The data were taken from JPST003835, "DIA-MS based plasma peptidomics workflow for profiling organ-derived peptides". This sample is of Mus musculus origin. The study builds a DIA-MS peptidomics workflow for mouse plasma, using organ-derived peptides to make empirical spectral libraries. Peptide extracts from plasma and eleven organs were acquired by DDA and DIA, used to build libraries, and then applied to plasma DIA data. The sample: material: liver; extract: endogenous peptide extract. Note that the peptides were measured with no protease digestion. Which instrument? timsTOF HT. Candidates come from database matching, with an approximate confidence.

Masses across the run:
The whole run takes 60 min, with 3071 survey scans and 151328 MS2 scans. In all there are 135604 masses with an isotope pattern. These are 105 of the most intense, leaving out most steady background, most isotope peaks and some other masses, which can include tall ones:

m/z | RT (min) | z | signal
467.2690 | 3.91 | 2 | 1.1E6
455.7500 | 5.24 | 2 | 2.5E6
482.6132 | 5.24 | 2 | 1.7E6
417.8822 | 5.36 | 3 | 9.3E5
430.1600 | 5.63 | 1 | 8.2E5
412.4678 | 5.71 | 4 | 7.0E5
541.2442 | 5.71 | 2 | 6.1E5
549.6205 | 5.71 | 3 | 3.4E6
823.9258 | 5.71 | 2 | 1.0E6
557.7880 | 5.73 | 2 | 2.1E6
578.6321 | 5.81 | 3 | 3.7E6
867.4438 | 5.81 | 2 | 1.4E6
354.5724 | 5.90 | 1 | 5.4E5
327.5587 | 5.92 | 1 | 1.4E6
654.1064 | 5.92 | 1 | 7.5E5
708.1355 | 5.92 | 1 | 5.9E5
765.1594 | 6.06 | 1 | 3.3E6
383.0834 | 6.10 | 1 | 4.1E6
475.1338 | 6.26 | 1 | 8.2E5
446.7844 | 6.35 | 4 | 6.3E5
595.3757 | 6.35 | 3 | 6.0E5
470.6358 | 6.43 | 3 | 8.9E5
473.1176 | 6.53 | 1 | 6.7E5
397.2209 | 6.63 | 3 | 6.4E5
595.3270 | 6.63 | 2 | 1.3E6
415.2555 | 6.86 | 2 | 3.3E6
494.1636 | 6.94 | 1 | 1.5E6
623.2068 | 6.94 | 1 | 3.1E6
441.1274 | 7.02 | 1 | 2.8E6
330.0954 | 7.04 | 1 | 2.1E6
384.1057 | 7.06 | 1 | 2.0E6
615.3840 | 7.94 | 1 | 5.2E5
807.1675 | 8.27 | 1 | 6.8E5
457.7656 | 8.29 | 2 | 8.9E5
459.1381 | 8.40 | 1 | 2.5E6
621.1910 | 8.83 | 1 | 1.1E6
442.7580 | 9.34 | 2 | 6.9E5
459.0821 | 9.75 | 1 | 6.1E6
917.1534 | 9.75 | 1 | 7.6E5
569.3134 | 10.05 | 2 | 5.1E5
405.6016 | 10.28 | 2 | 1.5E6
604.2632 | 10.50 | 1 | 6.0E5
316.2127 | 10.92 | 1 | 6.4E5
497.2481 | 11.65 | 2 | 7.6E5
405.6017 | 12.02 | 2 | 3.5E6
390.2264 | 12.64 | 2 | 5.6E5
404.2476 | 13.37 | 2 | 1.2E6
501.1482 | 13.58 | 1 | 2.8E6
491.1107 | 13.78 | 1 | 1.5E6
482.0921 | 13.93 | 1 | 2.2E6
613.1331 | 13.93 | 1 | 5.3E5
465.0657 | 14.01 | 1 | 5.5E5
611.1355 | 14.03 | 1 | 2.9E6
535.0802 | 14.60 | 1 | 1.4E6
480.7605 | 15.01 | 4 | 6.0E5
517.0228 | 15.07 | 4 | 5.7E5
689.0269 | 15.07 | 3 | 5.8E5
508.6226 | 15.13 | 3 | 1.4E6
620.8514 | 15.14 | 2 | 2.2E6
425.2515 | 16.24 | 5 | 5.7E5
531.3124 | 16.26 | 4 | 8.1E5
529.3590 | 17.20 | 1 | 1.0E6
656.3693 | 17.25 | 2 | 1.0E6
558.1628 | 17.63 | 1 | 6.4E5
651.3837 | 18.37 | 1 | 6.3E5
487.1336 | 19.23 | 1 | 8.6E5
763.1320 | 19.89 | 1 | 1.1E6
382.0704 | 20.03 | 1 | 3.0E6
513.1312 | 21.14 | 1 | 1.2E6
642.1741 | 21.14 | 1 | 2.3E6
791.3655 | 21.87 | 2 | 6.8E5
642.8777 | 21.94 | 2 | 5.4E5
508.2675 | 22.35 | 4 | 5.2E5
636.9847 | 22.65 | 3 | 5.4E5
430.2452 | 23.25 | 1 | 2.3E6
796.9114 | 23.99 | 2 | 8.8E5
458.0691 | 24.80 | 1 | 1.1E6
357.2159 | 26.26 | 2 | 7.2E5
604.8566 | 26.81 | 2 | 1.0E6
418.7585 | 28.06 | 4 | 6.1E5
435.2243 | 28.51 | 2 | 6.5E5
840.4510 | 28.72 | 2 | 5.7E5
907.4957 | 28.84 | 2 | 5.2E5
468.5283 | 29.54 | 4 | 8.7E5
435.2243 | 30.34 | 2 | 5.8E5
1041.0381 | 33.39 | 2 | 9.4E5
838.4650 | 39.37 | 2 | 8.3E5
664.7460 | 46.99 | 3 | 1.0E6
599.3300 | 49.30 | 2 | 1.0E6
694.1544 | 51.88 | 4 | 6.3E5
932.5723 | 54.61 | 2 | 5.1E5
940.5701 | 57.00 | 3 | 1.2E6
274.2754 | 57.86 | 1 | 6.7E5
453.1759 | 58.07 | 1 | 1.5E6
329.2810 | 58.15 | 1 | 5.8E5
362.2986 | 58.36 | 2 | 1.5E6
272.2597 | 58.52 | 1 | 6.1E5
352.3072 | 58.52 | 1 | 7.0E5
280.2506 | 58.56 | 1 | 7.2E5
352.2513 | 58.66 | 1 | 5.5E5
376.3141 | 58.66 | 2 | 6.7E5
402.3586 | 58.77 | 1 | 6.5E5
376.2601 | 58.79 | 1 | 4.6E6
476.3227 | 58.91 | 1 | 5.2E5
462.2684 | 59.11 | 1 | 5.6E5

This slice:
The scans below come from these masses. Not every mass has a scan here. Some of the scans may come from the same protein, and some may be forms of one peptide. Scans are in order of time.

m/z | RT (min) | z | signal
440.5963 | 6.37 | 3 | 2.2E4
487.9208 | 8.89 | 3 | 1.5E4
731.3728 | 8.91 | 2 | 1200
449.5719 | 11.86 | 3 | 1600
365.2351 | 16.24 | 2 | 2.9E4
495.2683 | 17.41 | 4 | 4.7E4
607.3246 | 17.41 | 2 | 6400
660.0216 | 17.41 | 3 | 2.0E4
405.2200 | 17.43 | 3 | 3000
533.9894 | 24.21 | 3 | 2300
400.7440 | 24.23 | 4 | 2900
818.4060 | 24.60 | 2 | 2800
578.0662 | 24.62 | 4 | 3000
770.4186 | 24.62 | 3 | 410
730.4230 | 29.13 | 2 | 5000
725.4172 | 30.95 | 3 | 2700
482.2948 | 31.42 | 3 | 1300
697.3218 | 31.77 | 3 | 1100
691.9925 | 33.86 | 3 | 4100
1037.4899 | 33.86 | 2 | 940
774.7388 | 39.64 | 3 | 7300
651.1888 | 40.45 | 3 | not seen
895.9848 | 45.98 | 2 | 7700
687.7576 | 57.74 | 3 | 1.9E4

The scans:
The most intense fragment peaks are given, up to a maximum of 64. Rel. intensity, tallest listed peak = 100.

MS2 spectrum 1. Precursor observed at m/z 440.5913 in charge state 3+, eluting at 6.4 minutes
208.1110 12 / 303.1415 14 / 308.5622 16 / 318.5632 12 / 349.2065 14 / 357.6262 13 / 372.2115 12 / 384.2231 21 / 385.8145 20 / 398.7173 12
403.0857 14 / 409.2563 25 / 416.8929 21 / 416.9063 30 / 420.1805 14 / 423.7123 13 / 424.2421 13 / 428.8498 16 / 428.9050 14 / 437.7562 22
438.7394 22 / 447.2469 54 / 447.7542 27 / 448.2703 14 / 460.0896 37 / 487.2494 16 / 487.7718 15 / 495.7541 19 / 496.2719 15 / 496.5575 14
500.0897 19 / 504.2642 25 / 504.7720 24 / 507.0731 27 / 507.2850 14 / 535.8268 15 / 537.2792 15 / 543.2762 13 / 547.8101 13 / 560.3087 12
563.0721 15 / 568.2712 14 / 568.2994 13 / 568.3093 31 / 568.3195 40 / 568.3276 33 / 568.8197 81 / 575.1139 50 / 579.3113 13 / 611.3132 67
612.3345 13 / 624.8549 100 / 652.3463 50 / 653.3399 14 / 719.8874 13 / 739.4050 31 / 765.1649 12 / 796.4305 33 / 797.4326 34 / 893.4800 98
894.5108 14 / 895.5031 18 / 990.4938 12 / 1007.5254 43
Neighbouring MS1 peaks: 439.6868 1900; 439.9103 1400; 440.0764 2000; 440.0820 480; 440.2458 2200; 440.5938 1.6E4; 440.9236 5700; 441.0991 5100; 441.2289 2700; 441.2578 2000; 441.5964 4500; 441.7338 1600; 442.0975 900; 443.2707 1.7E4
Best hit: ALKNPGKYRSVS
Est. probability: 0.90
Fragment matches:
- y_7++, 398.7173
- b_4-H2O, 409.2563
- y_11+++, 416.9063
- y_8++, 447.2469
- y_9-NH3++, 495.7541
- y_9++, 504.2642
- b_5-NH3, 507.2850
- y_10++, 568.3195
- y_5, 611.3132
- y_11++, 624.8549
- y_6, 739.4050
- y_7, 796.4305
- y_8, 893.4800
- y_9-NH3, 990.4938
- y_9, 1007.5254

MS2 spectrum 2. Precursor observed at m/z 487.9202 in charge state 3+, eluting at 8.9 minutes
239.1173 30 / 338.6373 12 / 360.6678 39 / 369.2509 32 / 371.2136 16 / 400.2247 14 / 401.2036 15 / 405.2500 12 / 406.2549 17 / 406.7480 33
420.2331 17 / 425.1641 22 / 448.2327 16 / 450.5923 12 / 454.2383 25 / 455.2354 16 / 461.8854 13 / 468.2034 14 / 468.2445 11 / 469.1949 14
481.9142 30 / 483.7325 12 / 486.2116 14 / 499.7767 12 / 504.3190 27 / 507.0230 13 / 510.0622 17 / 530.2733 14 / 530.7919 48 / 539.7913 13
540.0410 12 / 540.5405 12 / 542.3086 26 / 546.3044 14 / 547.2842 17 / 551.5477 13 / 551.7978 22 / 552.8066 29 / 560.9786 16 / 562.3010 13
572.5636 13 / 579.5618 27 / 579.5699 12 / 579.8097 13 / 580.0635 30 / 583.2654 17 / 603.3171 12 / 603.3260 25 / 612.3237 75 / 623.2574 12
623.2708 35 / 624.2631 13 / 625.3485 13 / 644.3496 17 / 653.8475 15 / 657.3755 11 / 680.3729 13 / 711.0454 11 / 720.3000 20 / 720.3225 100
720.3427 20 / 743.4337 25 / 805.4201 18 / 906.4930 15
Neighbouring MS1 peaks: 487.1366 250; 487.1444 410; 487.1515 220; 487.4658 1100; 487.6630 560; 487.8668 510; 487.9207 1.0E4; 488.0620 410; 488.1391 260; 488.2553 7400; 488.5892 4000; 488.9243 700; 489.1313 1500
Best hit: THYKLVPHQMAH
Est. probability: 0.99
Fragment matches:
- b_2, 239.1173
- y_6++, 360.6678
- internal-YKL, 405.2500
- y_11+++, 454.2383
- y_4-H2O, 468.2034
- y_4-NH3, 469.1949
- precursor-H2O+++, 481.9142
- y_4, 486.2116
- internal-YKLV, 504.3190
- b_4, 530.2733
- y_9++, 530.7919
- internal-HYKL, 542.3086
- b_9++, 552.8066
- y_10++, 612.3237
- y_5, 623.2708
- b_5-H2O, 625.3485
- b_11++, 653.8475
- y_6, 720.3225

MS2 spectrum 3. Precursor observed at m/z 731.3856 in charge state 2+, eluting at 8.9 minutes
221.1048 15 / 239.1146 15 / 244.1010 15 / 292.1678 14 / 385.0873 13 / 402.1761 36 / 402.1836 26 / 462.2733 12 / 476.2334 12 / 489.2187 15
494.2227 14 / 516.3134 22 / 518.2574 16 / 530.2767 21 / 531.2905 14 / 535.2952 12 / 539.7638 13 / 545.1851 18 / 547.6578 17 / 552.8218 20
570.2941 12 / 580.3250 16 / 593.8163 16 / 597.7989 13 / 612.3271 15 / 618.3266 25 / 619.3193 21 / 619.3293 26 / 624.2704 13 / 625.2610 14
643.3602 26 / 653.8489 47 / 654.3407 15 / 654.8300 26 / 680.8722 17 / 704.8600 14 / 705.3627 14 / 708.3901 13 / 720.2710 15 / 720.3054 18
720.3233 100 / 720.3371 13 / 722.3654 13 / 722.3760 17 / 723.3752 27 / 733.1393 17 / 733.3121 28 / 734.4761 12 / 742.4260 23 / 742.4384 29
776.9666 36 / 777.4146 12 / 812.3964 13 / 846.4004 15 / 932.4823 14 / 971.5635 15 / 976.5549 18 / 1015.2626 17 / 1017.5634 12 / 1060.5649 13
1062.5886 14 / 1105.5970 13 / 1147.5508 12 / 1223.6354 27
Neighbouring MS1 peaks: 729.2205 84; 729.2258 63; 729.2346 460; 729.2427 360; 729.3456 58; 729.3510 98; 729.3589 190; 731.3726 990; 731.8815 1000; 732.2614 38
Same neutral mass as scan 2, in a different charge state and at about the same time. Recurring here: that scan's b_2, b_4, b_11++, y_6 and y_10++.
Best hit: THYKLVPHQMAH
Est. probability: 0.90
Fragment matches:
- b_2-H2O, 221.1048
- b_2, 239.1146
- b_3, 402.1761
- internal-PHQM, 494.2227
- b_4, 530.2767
- y_10++, 612.3271
- b_10++, 618.3266
- b_5, 643.3602
- b_11++, 653.8489
- y_6, 720.3233
- precursor-H2O++, 722.3654
- b_6, 742.4260
- y_8, 932.4823
- b_8, 976.5549
- y_9, 1060.5649
- y_10, 1223.6354

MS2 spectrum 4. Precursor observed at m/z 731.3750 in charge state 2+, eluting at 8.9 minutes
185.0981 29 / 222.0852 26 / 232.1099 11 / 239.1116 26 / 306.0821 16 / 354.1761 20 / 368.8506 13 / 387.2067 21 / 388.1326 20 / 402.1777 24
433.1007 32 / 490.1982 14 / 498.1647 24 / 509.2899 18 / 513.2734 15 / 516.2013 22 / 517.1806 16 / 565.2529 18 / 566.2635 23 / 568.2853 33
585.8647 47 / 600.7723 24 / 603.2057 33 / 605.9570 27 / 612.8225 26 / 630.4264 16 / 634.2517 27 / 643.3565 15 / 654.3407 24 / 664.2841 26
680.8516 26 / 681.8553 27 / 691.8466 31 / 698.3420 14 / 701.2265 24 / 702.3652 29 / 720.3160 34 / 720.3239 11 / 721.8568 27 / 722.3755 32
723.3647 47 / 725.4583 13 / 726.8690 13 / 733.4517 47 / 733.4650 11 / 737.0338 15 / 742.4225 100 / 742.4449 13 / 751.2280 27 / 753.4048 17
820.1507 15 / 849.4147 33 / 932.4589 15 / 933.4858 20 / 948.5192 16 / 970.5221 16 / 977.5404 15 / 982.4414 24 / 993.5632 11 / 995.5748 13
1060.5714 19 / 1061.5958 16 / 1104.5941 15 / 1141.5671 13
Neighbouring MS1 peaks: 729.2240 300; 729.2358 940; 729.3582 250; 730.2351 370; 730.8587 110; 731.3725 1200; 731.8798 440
The same precursor as scan 3 and at about the same time. The peaks in common include that scan's b_2, b_3, b_5, b_6, y_6 and y_9.
Best hit: THYKLVPHQMAH
Est. probability: 0.99
Fragment matches:
- b_2, 239.1116
- b_3, 402.1777
- b_5, 643.3565
- y_11++, 680.8516
- y_6, 720.3239
- precursor-H2O++, 722.3755
- b_6, 742.4225
- y_9, 1060.5714
- b_9, 1104.5941

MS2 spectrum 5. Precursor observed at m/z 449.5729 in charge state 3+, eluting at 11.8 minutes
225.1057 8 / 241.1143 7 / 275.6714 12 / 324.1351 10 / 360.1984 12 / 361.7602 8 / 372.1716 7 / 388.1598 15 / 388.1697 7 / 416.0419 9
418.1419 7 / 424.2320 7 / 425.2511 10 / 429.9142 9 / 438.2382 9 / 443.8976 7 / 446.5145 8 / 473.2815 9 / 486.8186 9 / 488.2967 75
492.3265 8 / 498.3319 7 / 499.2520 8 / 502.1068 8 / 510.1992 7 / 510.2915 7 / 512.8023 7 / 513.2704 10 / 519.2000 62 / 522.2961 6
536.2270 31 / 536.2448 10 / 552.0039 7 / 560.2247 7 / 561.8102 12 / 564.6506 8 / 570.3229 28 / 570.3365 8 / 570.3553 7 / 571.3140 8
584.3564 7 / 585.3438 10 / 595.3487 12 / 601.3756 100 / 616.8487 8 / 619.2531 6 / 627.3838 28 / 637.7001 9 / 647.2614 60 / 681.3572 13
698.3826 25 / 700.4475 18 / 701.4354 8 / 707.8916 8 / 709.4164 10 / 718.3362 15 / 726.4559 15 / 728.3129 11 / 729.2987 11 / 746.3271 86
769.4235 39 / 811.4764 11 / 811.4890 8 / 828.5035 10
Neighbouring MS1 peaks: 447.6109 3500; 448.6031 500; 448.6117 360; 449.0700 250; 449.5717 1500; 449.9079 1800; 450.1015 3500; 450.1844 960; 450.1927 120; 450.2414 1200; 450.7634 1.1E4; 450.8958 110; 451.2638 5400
Best hit: HSYMQVINARK
Est. probability: 0.99
Fragment matches:
- b_5++, 324.1351
- b_3, 388.1598
- precursor-NH3+++, 443.8976
- y_4, 488.2967
- internal-SYMQ, 510.1992
- b_4, 519.2000
- y_9++, 561.8102
- y_5-NH3, 584.3564
- y_5, 601.3756
- b_5, 647.2614
- y_6, 700.4475
- a_6, 718.3362
- b_6-H2O, 728.3129
- b_6-NH3, 729.2987
- b_6, 746.3271
- y_7-NH3, 811.4764
- y_7, 828.5035

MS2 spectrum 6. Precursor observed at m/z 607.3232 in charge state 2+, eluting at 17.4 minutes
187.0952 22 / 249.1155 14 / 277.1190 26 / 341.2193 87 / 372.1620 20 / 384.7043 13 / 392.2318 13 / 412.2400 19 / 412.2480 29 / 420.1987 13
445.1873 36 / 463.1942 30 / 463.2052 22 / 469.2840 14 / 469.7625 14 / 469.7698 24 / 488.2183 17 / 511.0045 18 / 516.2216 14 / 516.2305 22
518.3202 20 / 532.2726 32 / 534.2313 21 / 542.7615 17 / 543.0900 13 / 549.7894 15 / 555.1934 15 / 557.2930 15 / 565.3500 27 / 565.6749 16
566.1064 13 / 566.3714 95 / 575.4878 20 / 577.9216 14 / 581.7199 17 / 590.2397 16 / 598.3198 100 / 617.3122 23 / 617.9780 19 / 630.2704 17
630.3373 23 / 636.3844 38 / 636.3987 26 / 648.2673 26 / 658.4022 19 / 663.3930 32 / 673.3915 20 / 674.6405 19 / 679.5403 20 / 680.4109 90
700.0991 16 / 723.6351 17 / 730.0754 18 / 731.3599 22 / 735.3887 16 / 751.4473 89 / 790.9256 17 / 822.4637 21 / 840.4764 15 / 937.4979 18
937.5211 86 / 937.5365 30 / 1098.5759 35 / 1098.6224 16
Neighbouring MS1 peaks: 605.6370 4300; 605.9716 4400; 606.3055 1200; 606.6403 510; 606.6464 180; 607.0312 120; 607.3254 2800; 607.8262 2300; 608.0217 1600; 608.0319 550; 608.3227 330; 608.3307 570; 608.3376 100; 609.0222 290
Best hit: EFWANPKPKP
Est. probability: 0.99
Fragment matches:
- b_2, 277.1190
- y_3, 341.2193
- b_3-H2O, 445.1873
- b_3, 463.1942
- b_4-H2O, 516.2216
- b_4, 534.2313
- b_9++, 549.7894
- y_5, 566.3714
- precursor-H2O++, 598.3198
- b_5-H2O, 630.2704
- b_5, 648.2673
- y_6-NH3, 663.3930
- y_6, 680.4109
- y_7, 751.4473
- y_8, 937.5211
- b_9, 1098.5759

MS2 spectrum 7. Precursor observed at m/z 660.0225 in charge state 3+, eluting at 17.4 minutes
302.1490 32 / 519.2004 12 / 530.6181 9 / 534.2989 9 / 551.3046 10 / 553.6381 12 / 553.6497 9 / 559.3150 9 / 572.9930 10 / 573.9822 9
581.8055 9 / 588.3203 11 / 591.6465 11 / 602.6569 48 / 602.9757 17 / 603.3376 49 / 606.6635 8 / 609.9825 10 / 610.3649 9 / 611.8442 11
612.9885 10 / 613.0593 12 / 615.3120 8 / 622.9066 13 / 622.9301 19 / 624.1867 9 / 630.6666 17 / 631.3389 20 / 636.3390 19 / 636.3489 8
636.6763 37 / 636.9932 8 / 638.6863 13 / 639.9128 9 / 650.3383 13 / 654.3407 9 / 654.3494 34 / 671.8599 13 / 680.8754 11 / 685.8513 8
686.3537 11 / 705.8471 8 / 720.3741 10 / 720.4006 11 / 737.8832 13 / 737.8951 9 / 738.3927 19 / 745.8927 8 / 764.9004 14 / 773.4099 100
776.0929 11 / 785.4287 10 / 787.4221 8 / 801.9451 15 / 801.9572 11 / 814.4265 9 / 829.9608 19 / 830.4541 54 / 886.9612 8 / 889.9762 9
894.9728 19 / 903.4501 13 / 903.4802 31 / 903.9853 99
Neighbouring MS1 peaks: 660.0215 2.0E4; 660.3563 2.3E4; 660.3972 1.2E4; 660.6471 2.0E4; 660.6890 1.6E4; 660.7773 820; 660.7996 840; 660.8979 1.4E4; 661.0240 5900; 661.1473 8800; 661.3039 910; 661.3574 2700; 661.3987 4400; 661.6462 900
Best hit: ATFIADHIRHHAKYLNA
Est. probability: 0.99
Fragment matches:
- b_3-H2O, 302.1490
- b_10++, 581.8055
- y_15+++, 602.6569
- y_10-NH3++, 603.3376
- y_10++, 611.8442
- y_16+++, 636.3390
- y_16+++ 13C, 636.6763
- b_11++, 650.3383
- precursor-NH3+++, 654.3407
- y_11-NH3++, 671.8599
- b_12++, 685.8513
- b_12++ 13C, 686.3537
- y_12++, 737.8832
- y_13-NH3++, 764.9004
- y_13++, 773.4099
- y_14++, 829.9608
- y_15-NH3++, 894.9728
- y_15++, 903.4802

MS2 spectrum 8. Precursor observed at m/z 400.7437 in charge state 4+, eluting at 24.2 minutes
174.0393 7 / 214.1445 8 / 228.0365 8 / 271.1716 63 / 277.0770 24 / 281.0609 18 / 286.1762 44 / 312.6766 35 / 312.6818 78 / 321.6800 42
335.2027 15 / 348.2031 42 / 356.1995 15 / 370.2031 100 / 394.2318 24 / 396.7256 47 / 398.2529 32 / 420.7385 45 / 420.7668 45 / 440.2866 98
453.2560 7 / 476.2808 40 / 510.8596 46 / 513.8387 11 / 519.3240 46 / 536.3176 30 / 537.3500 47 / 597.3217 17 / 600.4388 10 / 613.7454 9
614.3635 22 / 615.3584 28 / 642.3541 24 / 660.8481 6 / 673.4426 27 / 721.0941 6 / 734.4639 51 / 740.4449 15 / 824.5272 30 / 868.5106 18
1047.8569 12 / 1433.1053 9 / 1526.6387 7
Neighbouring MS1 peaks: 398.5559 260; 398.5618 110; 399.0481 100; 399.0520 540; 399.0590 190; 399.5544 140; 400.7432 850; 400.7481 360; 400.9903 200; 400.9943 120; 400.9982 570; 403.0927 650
Best hit: RGYKHPVLLLHPLG
Est. probability: 0.90
Fragment matches:
- y_3, 286.1762
- b_5-H2O++, 312.6766
- b_5++, 321.6800
- internal-LHP, 348.2031
- b_6++, 370.2031
- b_8++, 476.2808
- y_5, 536.3176
- b_5, 642.3541
- internal-PVLLLH, 673.4426

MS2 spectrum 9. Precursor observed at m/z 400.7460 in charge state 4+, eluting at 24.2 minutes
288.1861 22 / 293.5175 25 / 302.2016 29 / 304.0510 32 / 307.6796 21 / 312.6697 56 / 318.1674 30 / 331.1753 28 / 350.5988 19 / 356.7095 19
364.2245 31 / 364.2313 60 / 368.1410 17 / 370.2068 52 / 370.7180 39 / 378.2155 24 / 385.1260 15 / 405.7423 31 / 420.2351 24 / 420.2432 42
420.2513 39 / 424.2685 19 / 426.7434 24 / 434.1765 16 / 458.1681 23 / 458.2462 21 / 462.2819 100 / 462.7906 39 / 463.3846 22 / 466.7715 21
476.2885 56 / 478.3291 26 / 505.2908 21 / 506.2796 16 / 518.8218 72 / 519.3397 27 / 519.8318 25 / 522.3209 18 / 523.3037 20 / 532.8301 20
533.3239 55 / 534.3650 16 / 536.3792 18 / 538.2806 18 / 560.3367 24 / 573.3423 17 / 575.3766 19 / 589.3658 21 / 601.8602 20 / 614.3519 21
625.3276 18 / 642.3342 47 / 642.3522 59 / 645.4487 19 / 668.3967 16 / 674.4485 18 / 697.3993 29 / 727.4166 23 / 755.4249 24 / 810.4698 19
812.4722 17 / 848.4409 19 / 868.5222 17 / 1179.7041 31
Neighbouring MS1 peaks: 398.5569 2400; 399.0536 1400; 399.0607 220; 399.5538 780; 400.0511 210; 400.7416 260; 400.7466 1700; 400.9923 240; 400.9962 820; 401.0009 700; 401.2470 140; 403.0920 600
Same precursor as scan 8 and at about the same time. Shared peaks include that scan's b_5, b_6++ and b_8++.
Best hit: RGYKHPVLLLHPLG
Est. probability: 0.90
Fragment matches:
- b_5-H2O++, 312.6697
- b_6++, 370.2068
- b_8++, 476.2885
- b_4, 505.2908
- b_9++, 532.8301
- b_10++, 589.3658
- b_5-NH3, 625.3276
- b_5, 642.3522

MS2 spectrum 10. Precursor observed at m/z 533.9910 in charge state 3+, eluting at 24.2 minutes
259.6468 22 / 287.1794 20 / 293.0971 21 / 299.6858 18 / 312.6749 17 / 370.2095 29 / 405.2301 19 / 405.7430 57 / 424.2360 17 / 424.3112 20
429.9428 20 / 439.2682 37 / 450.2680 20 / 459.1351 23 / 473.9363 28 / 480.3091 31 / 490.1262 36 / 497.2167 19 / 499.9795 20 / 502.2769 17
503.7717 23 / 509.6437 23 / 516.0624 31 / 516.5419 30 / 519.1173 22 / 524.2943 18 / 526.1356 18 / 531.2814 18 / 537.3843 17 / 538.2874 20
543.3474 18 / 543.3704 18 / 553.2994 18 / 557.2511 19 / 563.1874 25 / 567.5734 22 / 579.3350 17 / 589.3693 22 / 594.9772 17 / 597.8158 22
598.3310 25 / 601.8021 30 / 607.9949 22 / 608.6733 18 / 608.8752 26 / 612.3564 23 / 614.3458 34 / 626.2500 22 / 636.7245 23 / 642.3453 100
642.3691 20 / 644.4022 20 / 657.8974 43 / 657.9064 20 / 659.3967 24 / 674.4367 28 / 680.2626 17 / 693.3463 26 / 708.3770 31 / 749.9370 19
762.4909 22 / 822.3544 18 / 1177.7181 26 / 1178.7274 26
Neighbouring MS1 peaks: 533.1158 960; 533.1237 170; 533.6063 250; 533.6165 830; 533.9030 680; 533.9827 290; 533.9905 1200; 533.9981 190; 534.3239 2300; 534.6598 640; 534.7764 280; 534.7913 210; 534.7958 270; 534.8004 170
The same neutral mass as scan 9, in a different charge state and at about the same time. The peaks in common include that scan's b_5, b_6++ and b_10++.
Best hit: RGYKHPVLLLHPLG
Est. probability: 0.90
Fragment matches:
- b_5-H2O++, 312.6749
- b_6++, 370.2095
- y_4-H2O, 405.2301
- b_10++, 589.3693
- b_5, 642.3453
- b_11++, 657.8974
- y_7, 762.4909
- b_10, 1177.7181
- b_10 13C, 1178.7274

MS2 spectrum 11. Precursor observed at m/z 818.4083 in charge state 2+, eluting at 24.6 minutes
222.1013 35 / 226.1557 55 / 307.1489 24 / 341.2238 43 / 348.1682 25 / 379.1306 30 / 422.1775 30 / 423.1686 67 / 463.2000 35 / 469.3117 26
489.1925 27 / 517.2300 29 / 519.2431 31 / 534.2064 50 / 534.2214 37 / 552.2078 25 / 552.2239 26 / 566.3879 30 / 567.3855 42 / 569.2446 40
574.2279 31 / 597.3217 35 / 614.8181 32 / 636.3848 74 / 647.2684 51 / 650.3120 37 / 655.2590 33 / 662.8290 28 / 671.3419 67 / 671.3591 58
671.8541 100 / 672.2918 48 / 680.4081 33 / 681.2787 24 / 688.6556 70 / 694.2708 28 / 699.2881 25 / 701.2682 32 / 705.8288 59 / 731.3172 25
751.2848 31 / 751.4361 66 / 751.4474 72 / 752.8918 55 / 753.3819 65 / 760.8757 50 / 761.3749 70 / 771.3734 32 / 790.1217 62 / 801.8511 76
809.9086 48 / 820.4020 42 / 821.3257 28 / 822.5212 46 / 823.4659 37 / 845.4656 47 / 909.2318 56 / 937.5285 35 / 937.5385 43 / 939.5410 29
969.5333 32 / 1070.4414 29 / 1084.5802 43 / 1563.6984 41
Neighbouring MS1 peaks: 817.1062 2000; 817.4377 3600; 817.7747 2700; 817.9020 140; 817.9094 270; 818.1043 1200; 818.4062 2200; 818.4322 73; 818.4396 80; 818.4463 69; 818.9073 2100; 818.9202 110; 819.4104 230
Relative to scan 6, this peptide measures about 422.17 Da heavier. Shared peaks include that scan's y_3, y_6, y_7 and y_8. Shifted by that mass, divided by the ion's charge: that scan's b_2 to 699.2881 (b_5 here), b_5 to 1070.4414 (b_8 here), b_9++ to 760.8757 (b_12++ here).
Best hit: MYQEFWANPKPKP
Est. probability: 0.99
Fragment matches:
- y_2-H2O, 226.1557
- y_3, 341.2238
- b_3, 423.1686
- internal-EFW, 463.2000
- y_4, 469.3117
- b_4-H2O, 534.2064
- b_4, 552.2078
- y_11-NH3++, 662.8290
- y_11++, 671.3591
- y_6, 680.4081
- b_5-H2O, 681.2787
- b_5, 699.2881
- y_7, 751.4474
- y_12++, 752.8918
- b_12++, 760.8757
- b_12++ 13C, 761.3749
- y_8, 937.5285
- b_8, 1070.4414
- y_9, 1084.5802

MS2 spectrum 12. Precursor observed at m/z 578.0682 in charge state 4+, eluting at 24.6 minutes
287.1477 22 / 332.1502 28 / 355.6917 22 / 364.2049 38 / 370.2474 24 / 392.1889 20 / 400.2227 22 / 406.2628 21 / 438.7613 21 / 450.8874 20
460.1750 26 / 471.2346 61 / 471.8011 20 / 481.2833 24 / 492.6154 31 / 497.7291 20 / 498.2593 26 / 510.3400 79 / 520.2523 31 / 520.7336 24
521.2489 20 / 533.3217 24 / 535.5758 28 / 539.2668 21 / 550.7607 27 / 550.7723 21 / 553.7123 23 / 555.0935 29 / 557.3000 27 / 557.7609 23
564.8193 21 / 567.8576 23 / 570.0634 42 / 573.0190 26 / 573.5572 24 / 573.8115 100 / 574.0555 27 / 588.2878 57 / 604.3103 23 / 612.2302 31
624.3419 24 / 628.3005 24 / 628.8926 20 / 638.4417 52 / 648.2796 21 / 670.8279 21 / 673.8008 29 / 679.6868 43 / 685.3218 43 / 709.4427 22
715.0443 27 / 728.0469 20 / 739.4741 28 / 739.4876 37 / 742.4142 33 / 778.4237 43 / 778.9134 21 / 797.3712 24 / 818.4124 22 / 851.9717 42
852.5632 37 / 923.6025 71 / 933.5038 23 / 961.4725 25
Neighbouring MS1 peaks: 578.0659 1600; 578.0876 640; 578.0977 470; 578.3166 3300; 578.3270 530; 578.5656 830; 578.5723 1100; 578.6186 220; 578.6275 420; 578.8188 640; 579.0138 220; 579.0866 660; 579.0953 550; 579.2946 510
Best hit: KGMKYFADDTQTALTKHLLK
Est. probability: 0.90
Fragment matches:
- y_6++, 370.2474
- b_8++, 471.2346
- y_4, 510.3400
- y_10-H2O++, 567.8576
- precursor-H2O++++, 573.5572
- precursor-NH3++++, 573.8115
- y_5, 638.4417
- b_12-NH3++, 685.3218
- y_6, 739.4876
- y_13++, 742.4142
- y_7, 852.5632
- y_8, 923.6025

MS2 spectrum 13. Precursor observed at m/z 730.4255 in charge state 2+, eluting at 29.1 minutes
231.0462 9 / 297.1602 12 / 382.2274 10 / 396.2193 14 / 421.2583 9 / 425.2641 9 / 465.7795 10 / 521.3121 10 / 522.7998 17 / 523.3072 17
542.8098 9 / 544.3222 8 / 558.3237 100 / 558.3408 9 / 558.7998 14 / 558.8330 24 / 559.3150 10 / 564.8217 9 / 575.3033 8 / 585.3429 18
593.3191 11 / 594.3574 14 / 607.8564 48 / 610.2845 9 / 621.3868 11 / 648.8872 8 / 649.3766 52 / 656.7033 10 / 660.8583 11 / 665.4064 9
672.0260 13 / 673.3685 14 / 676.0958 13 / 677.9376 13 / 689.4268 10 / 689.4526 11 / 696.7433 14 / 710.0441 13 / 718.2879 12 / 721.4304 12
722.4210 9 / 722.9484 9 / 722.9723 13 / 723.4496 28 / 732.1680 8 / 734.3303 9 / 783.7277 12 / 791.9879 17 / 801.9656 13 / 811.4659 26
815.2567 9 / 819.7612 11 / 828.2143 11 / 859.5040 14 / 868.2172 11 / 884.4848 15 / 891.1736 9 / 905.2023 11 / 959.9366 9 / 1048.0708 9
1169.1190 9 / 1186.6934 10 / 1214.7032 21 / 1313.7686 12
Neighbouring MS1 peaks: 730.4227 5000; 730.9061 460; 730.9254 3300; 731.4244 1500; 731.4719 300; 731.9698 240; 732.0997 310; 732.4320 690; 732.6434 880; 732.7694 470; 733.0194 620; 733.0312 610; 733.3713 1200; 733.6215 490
Best hit: QRPAPVPLANAVVQ
Est. probability: 0.99
Fragment matches:
- b_8-H2O++, 421.2583
- b_9++, 465.7795
- b_10++, 522.7998
- b_11++, 558.3237
- b_12++, 607.8564
- a_6, 621.3868
- b_6, 649.3766
- y_8, 811.4659
- b_8, 859.5040
- b_12, 1214.7032
- b_13, 1313.7686

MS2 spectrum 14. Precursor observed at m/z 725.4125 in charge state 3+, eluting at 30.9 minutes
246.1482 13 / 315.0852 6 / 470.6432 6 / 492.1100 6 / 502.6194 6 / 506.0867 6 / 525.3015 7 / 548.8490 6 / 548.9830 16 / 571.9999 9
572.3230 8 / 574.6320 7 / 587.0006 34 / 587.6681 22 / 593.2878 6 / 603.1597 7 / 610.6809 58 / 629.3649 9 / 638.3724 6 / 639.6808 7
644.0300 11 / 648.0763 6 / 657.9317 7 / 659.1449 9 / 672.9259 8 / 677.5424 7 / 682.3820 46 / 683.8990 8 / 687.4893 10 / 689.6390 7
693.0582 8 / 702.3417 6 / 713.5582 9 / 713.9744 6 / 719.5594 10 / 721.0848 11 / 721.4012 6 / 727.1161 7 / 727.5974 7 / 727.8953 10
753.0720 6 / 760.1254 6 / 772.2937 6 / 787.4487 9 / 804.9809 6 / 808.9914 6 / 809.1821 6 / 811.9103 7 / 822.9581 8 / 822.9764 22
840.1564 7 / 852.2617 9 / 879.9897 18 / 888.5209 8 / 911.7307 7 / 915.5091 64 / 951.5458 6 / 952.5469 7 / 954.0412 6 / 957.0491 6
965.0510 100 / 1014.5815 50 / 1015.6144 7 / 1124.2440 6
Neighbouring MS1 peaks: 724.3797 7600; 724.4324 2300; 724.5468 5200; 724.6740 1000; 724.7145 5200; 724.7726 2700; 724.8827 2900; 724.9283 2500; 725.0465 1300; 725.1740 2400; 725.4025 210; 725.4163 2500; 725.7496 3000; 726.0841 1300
Against scan 13, the neutral mass is about 714.38 Da heavier. Moved by the same mass, divided by the ion's charge: scan 13's b_9++ to 822.9764 (b_16++ here), b_10++ to 879.9897 (b_17++ here), b_11++ to 915.5091 (b_18++ here), b_12++ to 965.0510 (b_19++ here).
Best hit: MARATLAQRPAPVPLANAVVQ
Est. probability: 0.90
Fragment matches:
- y_2, 246.1482
- b_13++, 682.3820
- b_15++, 787.4487
- b_16++, 822.9764
- b_17++, 879.9897
- b_18++, 915.5091
- b_19++, 965.0510
- b_20++, 1014.5815

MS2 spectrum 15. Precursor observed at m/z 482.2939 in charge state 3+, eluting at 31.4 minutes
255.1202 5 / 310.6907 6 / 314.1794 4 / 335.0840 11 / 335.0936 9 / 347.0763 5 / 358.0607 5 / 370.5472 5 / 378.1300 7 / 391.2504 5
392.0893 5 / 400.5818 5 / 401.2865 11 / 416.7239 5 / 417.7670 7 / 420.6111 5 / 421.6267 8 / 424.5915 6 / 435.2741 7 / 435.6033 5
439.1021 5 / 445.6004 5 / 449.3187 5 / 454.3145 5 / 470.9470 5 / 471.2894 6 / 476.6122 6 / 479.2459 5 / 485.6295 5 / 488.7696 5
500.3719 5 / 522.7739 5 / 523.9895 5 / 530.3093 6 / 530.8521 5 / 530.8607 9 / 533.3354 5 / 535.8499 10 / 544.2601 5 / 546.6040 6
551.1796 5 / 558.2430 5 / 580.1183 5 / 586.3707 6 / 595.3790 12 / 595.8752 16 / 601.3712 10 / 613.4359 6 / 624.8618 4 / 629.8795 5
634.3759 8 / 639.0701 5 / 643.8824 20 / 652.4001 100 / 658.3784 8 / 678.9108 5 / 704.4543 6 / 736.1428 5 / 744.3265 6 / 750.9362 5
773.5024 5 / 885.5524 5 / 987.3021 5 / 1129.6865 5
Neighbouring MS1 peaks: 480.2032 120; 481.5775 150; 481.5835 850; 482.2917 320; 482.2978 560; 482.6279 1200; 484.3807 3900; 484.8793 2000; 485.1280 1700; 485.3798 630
Best hit: (+42.01)-VNEYKRIVLLR
Est. probability: 0.99
Fragment matches:
- y_3, 401.2865
- b_6++, 416.7239
- y_7++, 449.3187
- precursor-NH3+++, 476.6122
- y_8++, 530.8521
- y_9-H2O++, 586.3707
- y_9++, 595.3790
- y_9++ 13C, 595.8752
- y_5, 613.4359
- y_10-NH3++, 643.8824
- y_10++, 652.4001

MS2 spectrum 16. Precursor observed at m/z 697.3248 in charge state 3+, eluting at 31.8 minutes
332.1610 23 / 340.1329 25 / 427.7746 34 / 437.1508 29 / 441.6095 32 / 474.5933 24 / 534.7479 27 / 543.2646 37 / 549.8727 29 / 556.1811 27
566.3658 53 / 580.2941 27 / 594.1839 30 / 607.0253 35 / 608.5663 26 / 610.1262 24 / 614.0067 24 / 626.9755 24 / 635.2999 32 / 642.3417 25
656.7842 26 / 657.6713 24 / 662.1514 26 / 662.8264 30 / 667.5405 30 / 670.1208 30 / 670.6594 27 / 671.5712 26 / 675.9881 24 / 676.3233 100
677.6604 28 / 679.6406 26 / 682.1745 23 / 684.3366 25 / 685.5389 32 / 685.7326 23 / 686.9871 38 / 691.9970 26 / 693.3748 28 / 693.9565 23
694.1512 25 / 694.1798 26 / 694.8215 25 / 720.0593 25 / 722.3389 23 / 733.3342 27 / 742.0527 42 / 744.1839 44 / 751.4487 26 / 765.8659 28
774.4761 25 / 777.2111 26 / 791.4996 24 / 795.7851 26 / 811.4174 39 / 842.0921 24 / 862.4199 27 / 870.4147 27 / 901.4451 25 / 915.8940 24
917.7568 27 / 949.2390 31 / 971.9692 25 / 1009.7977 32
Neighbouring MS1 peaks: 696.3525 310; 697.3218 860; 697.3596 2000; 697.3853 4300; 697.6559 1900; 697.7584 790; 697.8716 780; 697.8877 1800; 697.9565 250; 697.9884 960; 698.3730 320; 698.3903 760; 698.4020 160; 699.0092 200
Best hit: MGYSM(+15.99)YQEFWANPKPKP
Est. probability: 0.30
Not ruled out: M(+15.99)GYSMYQEFWANPKPKP (prob. 0.30)
The site of the modification is ambiguous.
Fragment matches, assuming the first:
- y_5, 566.3658
- y_11-NH3++, 662.8264
- precursor-CH4SO+++, 675.9881
- y_7, 751.4487

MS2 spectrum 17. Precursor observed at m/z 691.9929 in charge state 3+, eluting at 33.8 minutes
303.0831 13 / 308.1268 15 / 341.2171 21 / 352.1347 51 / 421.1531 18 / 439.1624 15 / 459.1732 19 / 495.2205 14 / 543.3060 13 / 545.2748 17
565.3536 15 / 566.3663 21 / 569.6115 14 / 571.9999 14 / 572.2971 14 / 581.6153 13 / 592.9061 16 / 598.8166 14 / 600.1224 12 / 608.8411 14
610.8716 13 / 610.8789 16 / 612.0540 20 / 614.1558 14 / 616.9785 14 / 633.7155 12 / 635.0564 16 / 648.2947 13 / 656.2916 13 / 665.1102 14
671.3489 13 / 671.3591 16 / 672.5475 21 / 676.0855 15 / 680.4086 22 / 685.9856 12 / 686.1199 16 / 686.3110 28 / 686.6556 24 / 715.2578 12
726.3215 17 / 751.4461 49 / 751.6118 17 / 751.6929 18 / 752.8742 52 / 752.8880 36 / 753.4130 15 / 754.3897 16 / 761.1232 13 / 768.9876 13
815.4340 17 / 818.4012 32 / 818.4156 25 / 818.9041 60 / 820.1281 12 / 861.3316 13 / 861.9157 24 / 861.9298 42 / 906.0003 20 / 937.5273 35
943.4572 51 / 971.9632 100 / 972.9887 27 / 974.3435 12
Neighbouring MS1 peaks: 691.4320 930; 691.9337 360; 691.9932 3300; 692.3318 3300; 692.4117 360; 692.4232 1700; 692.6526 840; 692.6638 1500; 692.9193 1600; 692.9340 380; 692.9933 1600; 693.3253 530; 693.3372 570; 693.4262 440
Relative to scan 11, the neutral mass is about 438.15 Da heavier. Recurring here: that scan's y_3, y_6, y_7, y_8, y_11++ and y_12++. Moved by the same mass: scan 11's b_3 to 861.3316 (b_7 here).
Best hit: MGYSMYQEFWANPKPKP
Est. probability: 0.99
Fragment matches:
- internal-GYS, 308.1268
- y_3, 341.2171
- b_3, 352.1347
- b_4-H2O, 421.1531
- b_4, 439.1624
- y_5, 566.3663
- y_10-NH3++, 598.8166
- y_11++, 671.3489
- y_6, 680.4086
- precursor-H2O+++, 685.9856
- precursor-NH3+++, 686.3110
- b_6-H2O, 715.2578
- y_7, 751.4461
- y_12++, 752.8880
- y_13++, 818.4012
- y_13++ 13C, 818.9041
- b_7, 861.3316
- y_14++, 861.9157
- y_8, 937.5273
- y_15++, 943.4572
- y_16++, 971.9632

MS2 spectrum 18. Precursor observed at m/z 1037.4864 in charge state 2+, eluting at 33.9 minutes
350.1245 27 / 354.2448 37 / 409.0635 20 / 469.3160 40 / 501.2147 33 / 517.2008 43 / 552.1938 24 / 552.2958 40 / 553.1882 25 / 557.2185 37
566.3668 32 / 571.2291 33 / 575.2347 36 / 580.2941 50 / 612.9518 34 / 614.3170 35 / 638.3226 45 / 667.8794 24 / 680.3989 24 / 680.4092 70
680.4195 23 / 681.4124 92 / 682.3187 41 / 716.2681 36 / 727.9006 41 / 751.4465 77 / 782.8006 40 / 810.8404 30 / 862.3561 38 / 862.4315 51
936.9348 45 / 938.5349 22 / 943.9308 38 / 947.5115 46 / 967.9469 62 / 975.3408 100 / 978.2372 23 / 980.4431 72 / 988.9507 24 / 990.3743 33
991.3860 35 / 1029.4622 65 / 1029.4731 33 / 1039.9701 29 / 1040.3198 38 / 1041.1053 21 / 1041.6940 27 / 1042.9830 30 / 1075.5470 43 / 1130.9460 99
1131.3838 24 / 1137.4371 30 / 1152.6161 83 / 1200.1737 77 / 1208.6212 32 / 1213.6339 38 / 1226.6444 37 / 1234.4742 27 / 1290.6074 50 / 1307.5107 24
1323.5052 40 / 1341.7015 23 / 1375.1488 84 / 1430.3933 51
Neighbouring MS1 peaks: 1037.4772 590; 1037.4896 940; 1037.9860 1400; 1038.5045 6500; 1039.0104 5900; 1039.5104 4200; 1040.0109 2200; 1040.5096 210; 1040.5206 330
The same neutral mass as scan 17, at another charge and at about the same time. The peaks in common include scan 17's y_5, y_6 and y_7.
Best hit: MGYSMYQEFWANPKPKP
Est. probability: 0.99
Fragment matches:
- y_4, 469.3160
- b_5-H2O, 552.1938
- y_5, 566.3668
- y_6, 680.4092
- y_7, 751.4465
- b_8, 990.3743
- b_8 13C, 991.3860
- b_9, 1137.4371
- y_10, 1213.6339
- b_10, 1323.5052
- y_11, 1341.7015

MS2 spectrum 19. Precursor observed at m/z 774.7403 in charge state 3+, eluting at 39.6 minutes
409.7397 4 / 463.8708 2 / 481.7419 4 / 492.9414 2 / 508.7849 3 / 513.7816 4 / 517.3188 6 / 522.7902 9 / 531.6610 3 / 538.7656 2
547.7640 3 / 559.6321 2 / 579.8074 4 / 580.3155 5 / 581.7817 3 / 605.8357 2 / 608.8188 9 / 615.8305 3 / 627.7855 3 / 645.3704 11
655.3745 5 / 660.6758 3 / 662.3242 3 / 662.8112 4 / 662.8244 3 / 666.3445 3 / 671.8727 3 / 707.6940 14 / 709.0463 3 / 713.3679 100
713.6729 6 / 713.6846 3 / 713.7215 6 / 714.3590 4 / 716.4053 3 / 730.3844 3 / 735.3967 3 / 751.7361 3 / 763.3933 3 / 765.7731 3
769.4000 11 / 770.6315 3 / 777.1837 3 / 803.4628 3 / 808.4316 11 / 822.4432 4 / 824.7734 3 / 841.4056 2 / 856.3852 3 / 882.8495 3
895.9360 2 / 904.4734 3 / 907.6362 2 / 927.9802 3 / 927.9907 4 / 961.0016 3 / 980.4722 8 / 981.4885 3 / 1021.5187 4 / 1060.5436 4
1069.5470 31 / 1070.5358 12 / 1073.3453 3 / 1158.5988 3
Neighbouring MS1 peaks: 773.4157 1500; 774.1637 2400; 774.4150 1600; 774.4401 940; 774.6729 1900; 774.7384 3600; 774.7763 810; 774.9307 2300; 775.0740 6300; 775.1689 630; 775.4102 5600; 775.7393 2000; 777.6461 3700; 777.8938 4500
Best hit: ALPWVRYITQNGDYQLRTQ
Est. probability: 0.90
Fragment matches:
- y_8-H2O++, 481.7419
- y_4, 517.3188
- y_9-H2O++, 538.7656
- y_9++, 547.7640
- b_10-H2O++, 605.8357
- y_5, 645.3704
- y_11++, 662.3242
- y_11++ 13C, 662.8244
- b_11++, 671.8727
- y_17+++, 713.3679
- y_6, 808.4316
- y_15++, 927.9802
- y_8, 980.4722
- y_17-H2O++, 1060.5436
- y_17++, 1069.5470

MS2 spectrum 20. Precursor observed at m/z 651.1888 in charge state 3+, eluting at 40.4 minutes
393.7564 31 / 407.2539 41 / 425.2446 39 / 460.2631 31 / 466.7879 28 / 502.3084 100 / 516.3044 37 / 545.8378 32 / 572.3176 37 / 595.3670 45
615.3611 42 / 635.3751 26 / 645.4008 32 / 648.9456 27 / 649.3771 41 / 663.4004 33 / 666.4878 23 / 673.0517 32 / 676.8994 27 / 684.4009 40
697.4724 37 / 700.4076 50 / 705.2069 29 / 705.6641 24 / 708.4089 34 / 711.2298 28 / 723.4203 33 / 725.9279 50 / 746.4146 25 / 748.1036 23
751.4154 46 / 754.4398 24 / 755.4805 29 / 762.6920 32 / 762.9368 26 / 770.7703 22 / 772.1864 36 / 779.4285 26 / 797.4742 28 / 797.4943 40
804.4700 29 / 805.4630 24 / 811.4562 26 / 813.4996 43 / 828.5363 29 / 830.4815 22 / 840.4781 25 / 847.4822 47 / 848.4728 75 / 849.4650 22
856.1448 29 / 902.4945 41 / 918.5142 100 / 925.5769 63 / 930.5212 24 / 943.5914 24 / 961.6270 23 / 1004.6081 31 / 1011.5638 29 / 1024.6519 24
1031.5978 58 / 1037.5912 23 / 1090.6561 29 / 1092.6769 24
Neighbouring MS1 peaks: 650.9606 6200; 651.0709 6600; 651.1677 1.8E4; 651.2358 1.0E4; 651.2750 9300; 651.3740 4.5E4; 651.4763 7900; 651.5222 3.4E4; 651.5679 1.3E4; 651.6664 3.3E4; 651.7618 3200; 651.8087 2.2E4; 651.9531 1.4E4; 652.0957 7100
Best hit: no confident match

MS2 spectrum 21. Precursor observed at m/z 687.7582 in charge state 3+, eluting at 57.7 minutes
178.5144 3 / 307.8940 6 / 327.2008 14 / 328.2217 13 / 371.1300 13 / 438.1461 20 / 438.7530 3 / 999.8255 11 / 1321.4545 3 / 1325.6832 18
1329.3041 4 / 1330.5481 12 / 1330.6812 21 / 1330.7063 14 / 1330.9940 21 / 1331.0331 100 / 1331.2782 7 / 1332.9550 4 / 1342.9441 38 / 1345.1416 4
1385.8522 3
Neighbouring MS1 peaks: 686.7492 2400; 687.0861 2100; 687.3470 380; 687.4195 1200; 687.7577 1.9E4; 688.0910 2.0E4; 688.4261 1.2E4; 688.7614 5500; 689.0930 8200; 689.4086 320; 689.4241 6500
Best hit: none found

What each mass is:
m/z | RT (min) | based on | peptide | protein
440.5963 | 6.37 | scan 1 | ALKNPGKYRSVS | Esd
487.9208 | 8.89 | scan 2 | THYKLVPHQMAH | Cox5b
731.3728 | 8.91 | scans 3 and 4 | THYKLVPHQMAH | Cox5b
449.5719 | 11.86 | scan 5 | HSYMQVINARK | Ifi204
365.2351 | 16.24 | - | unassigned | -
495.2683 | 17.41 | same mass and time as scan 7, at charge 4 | ATFIADHIRHHAKYLNA | Esd
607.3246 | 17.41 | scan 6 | EFWANPKPKP | Higd1a
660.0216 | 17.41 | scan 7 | ATFIADHIRHHAKYLNA | Esd
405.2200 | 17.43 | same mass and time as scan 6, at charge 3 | EFWANPKPKP | Higd1a
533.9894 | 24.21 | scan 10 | RGYKHPVLLLHPLG | Papss2
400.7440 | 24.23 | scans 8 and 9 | RGYKHPVLLLHPLG | Papss2
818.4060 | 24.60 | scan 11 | MYQEFWANPKPKP | Higd1a
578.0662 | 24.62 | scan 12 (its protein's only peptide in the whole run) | KGMKYFADDTQTALTKHLLK | Ufl1 (rests on one peptide)
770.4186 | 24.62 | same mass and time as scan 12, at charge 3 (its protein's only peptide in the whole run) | KGMKYFADDTQTALTKHLLK | Ufl1 (rests on one peptide)
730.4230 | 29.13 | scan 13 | QRPAPVPLANAVVQ | Myg1
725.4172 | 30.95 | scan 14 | MARATLAQRPAPVPLANAVVQ | Myg1
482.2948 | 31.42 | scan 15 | (+42.01)-VNEYKRIVLLR | Ifi204 (or a close relative)
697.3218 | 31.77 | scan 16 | MGYSM(+15.99)YQEFWANPKPKP (only a guess) | Higd1a, if the peptide is right
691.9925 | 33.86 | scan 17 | MGYSMYQEFWANPKPKP | Higd1a
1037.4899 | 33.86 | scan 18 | MGYSMYQEFWANPKPKP | Higd1a
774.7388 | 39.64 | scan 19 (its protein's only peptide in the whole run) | ALPWVRYITQNGDYQLRTQ | Ap1m1 (rests on one peptide)
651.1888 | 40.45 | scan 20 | unassigned | -
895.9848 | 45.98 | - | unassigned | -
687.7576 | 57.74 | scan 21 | unassigned | -

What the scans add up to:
- Scans 1 and 7: 2 peptides of S-formylglutathione hydrolase (Esd, Q9R0P3). These scans cover residues 159-170 and 266-282 of its 282 residues.
- Scans 5 and 15: 2 peptides of Interferon-activable protein 204 (Ifi204, P0DOV2). These scans cover residues 2-12 and 609-619 of its 619 residues. 1 of the peptides could also come from a close relative.
- Scans 6, 11, 17 and 18: 3 peptides of HIG1 domain family member 1A, mitochondrial (Higd1a, Q9JLR9). These scans cover residues 79-95 of its 95 residues. Scan 16 may belong here too.
- Scans 13 and 14: 2 peptides of MYG1 exonuclease (Myg1, Q9JK81). These scans cover residues 360-380 of its 380 residues.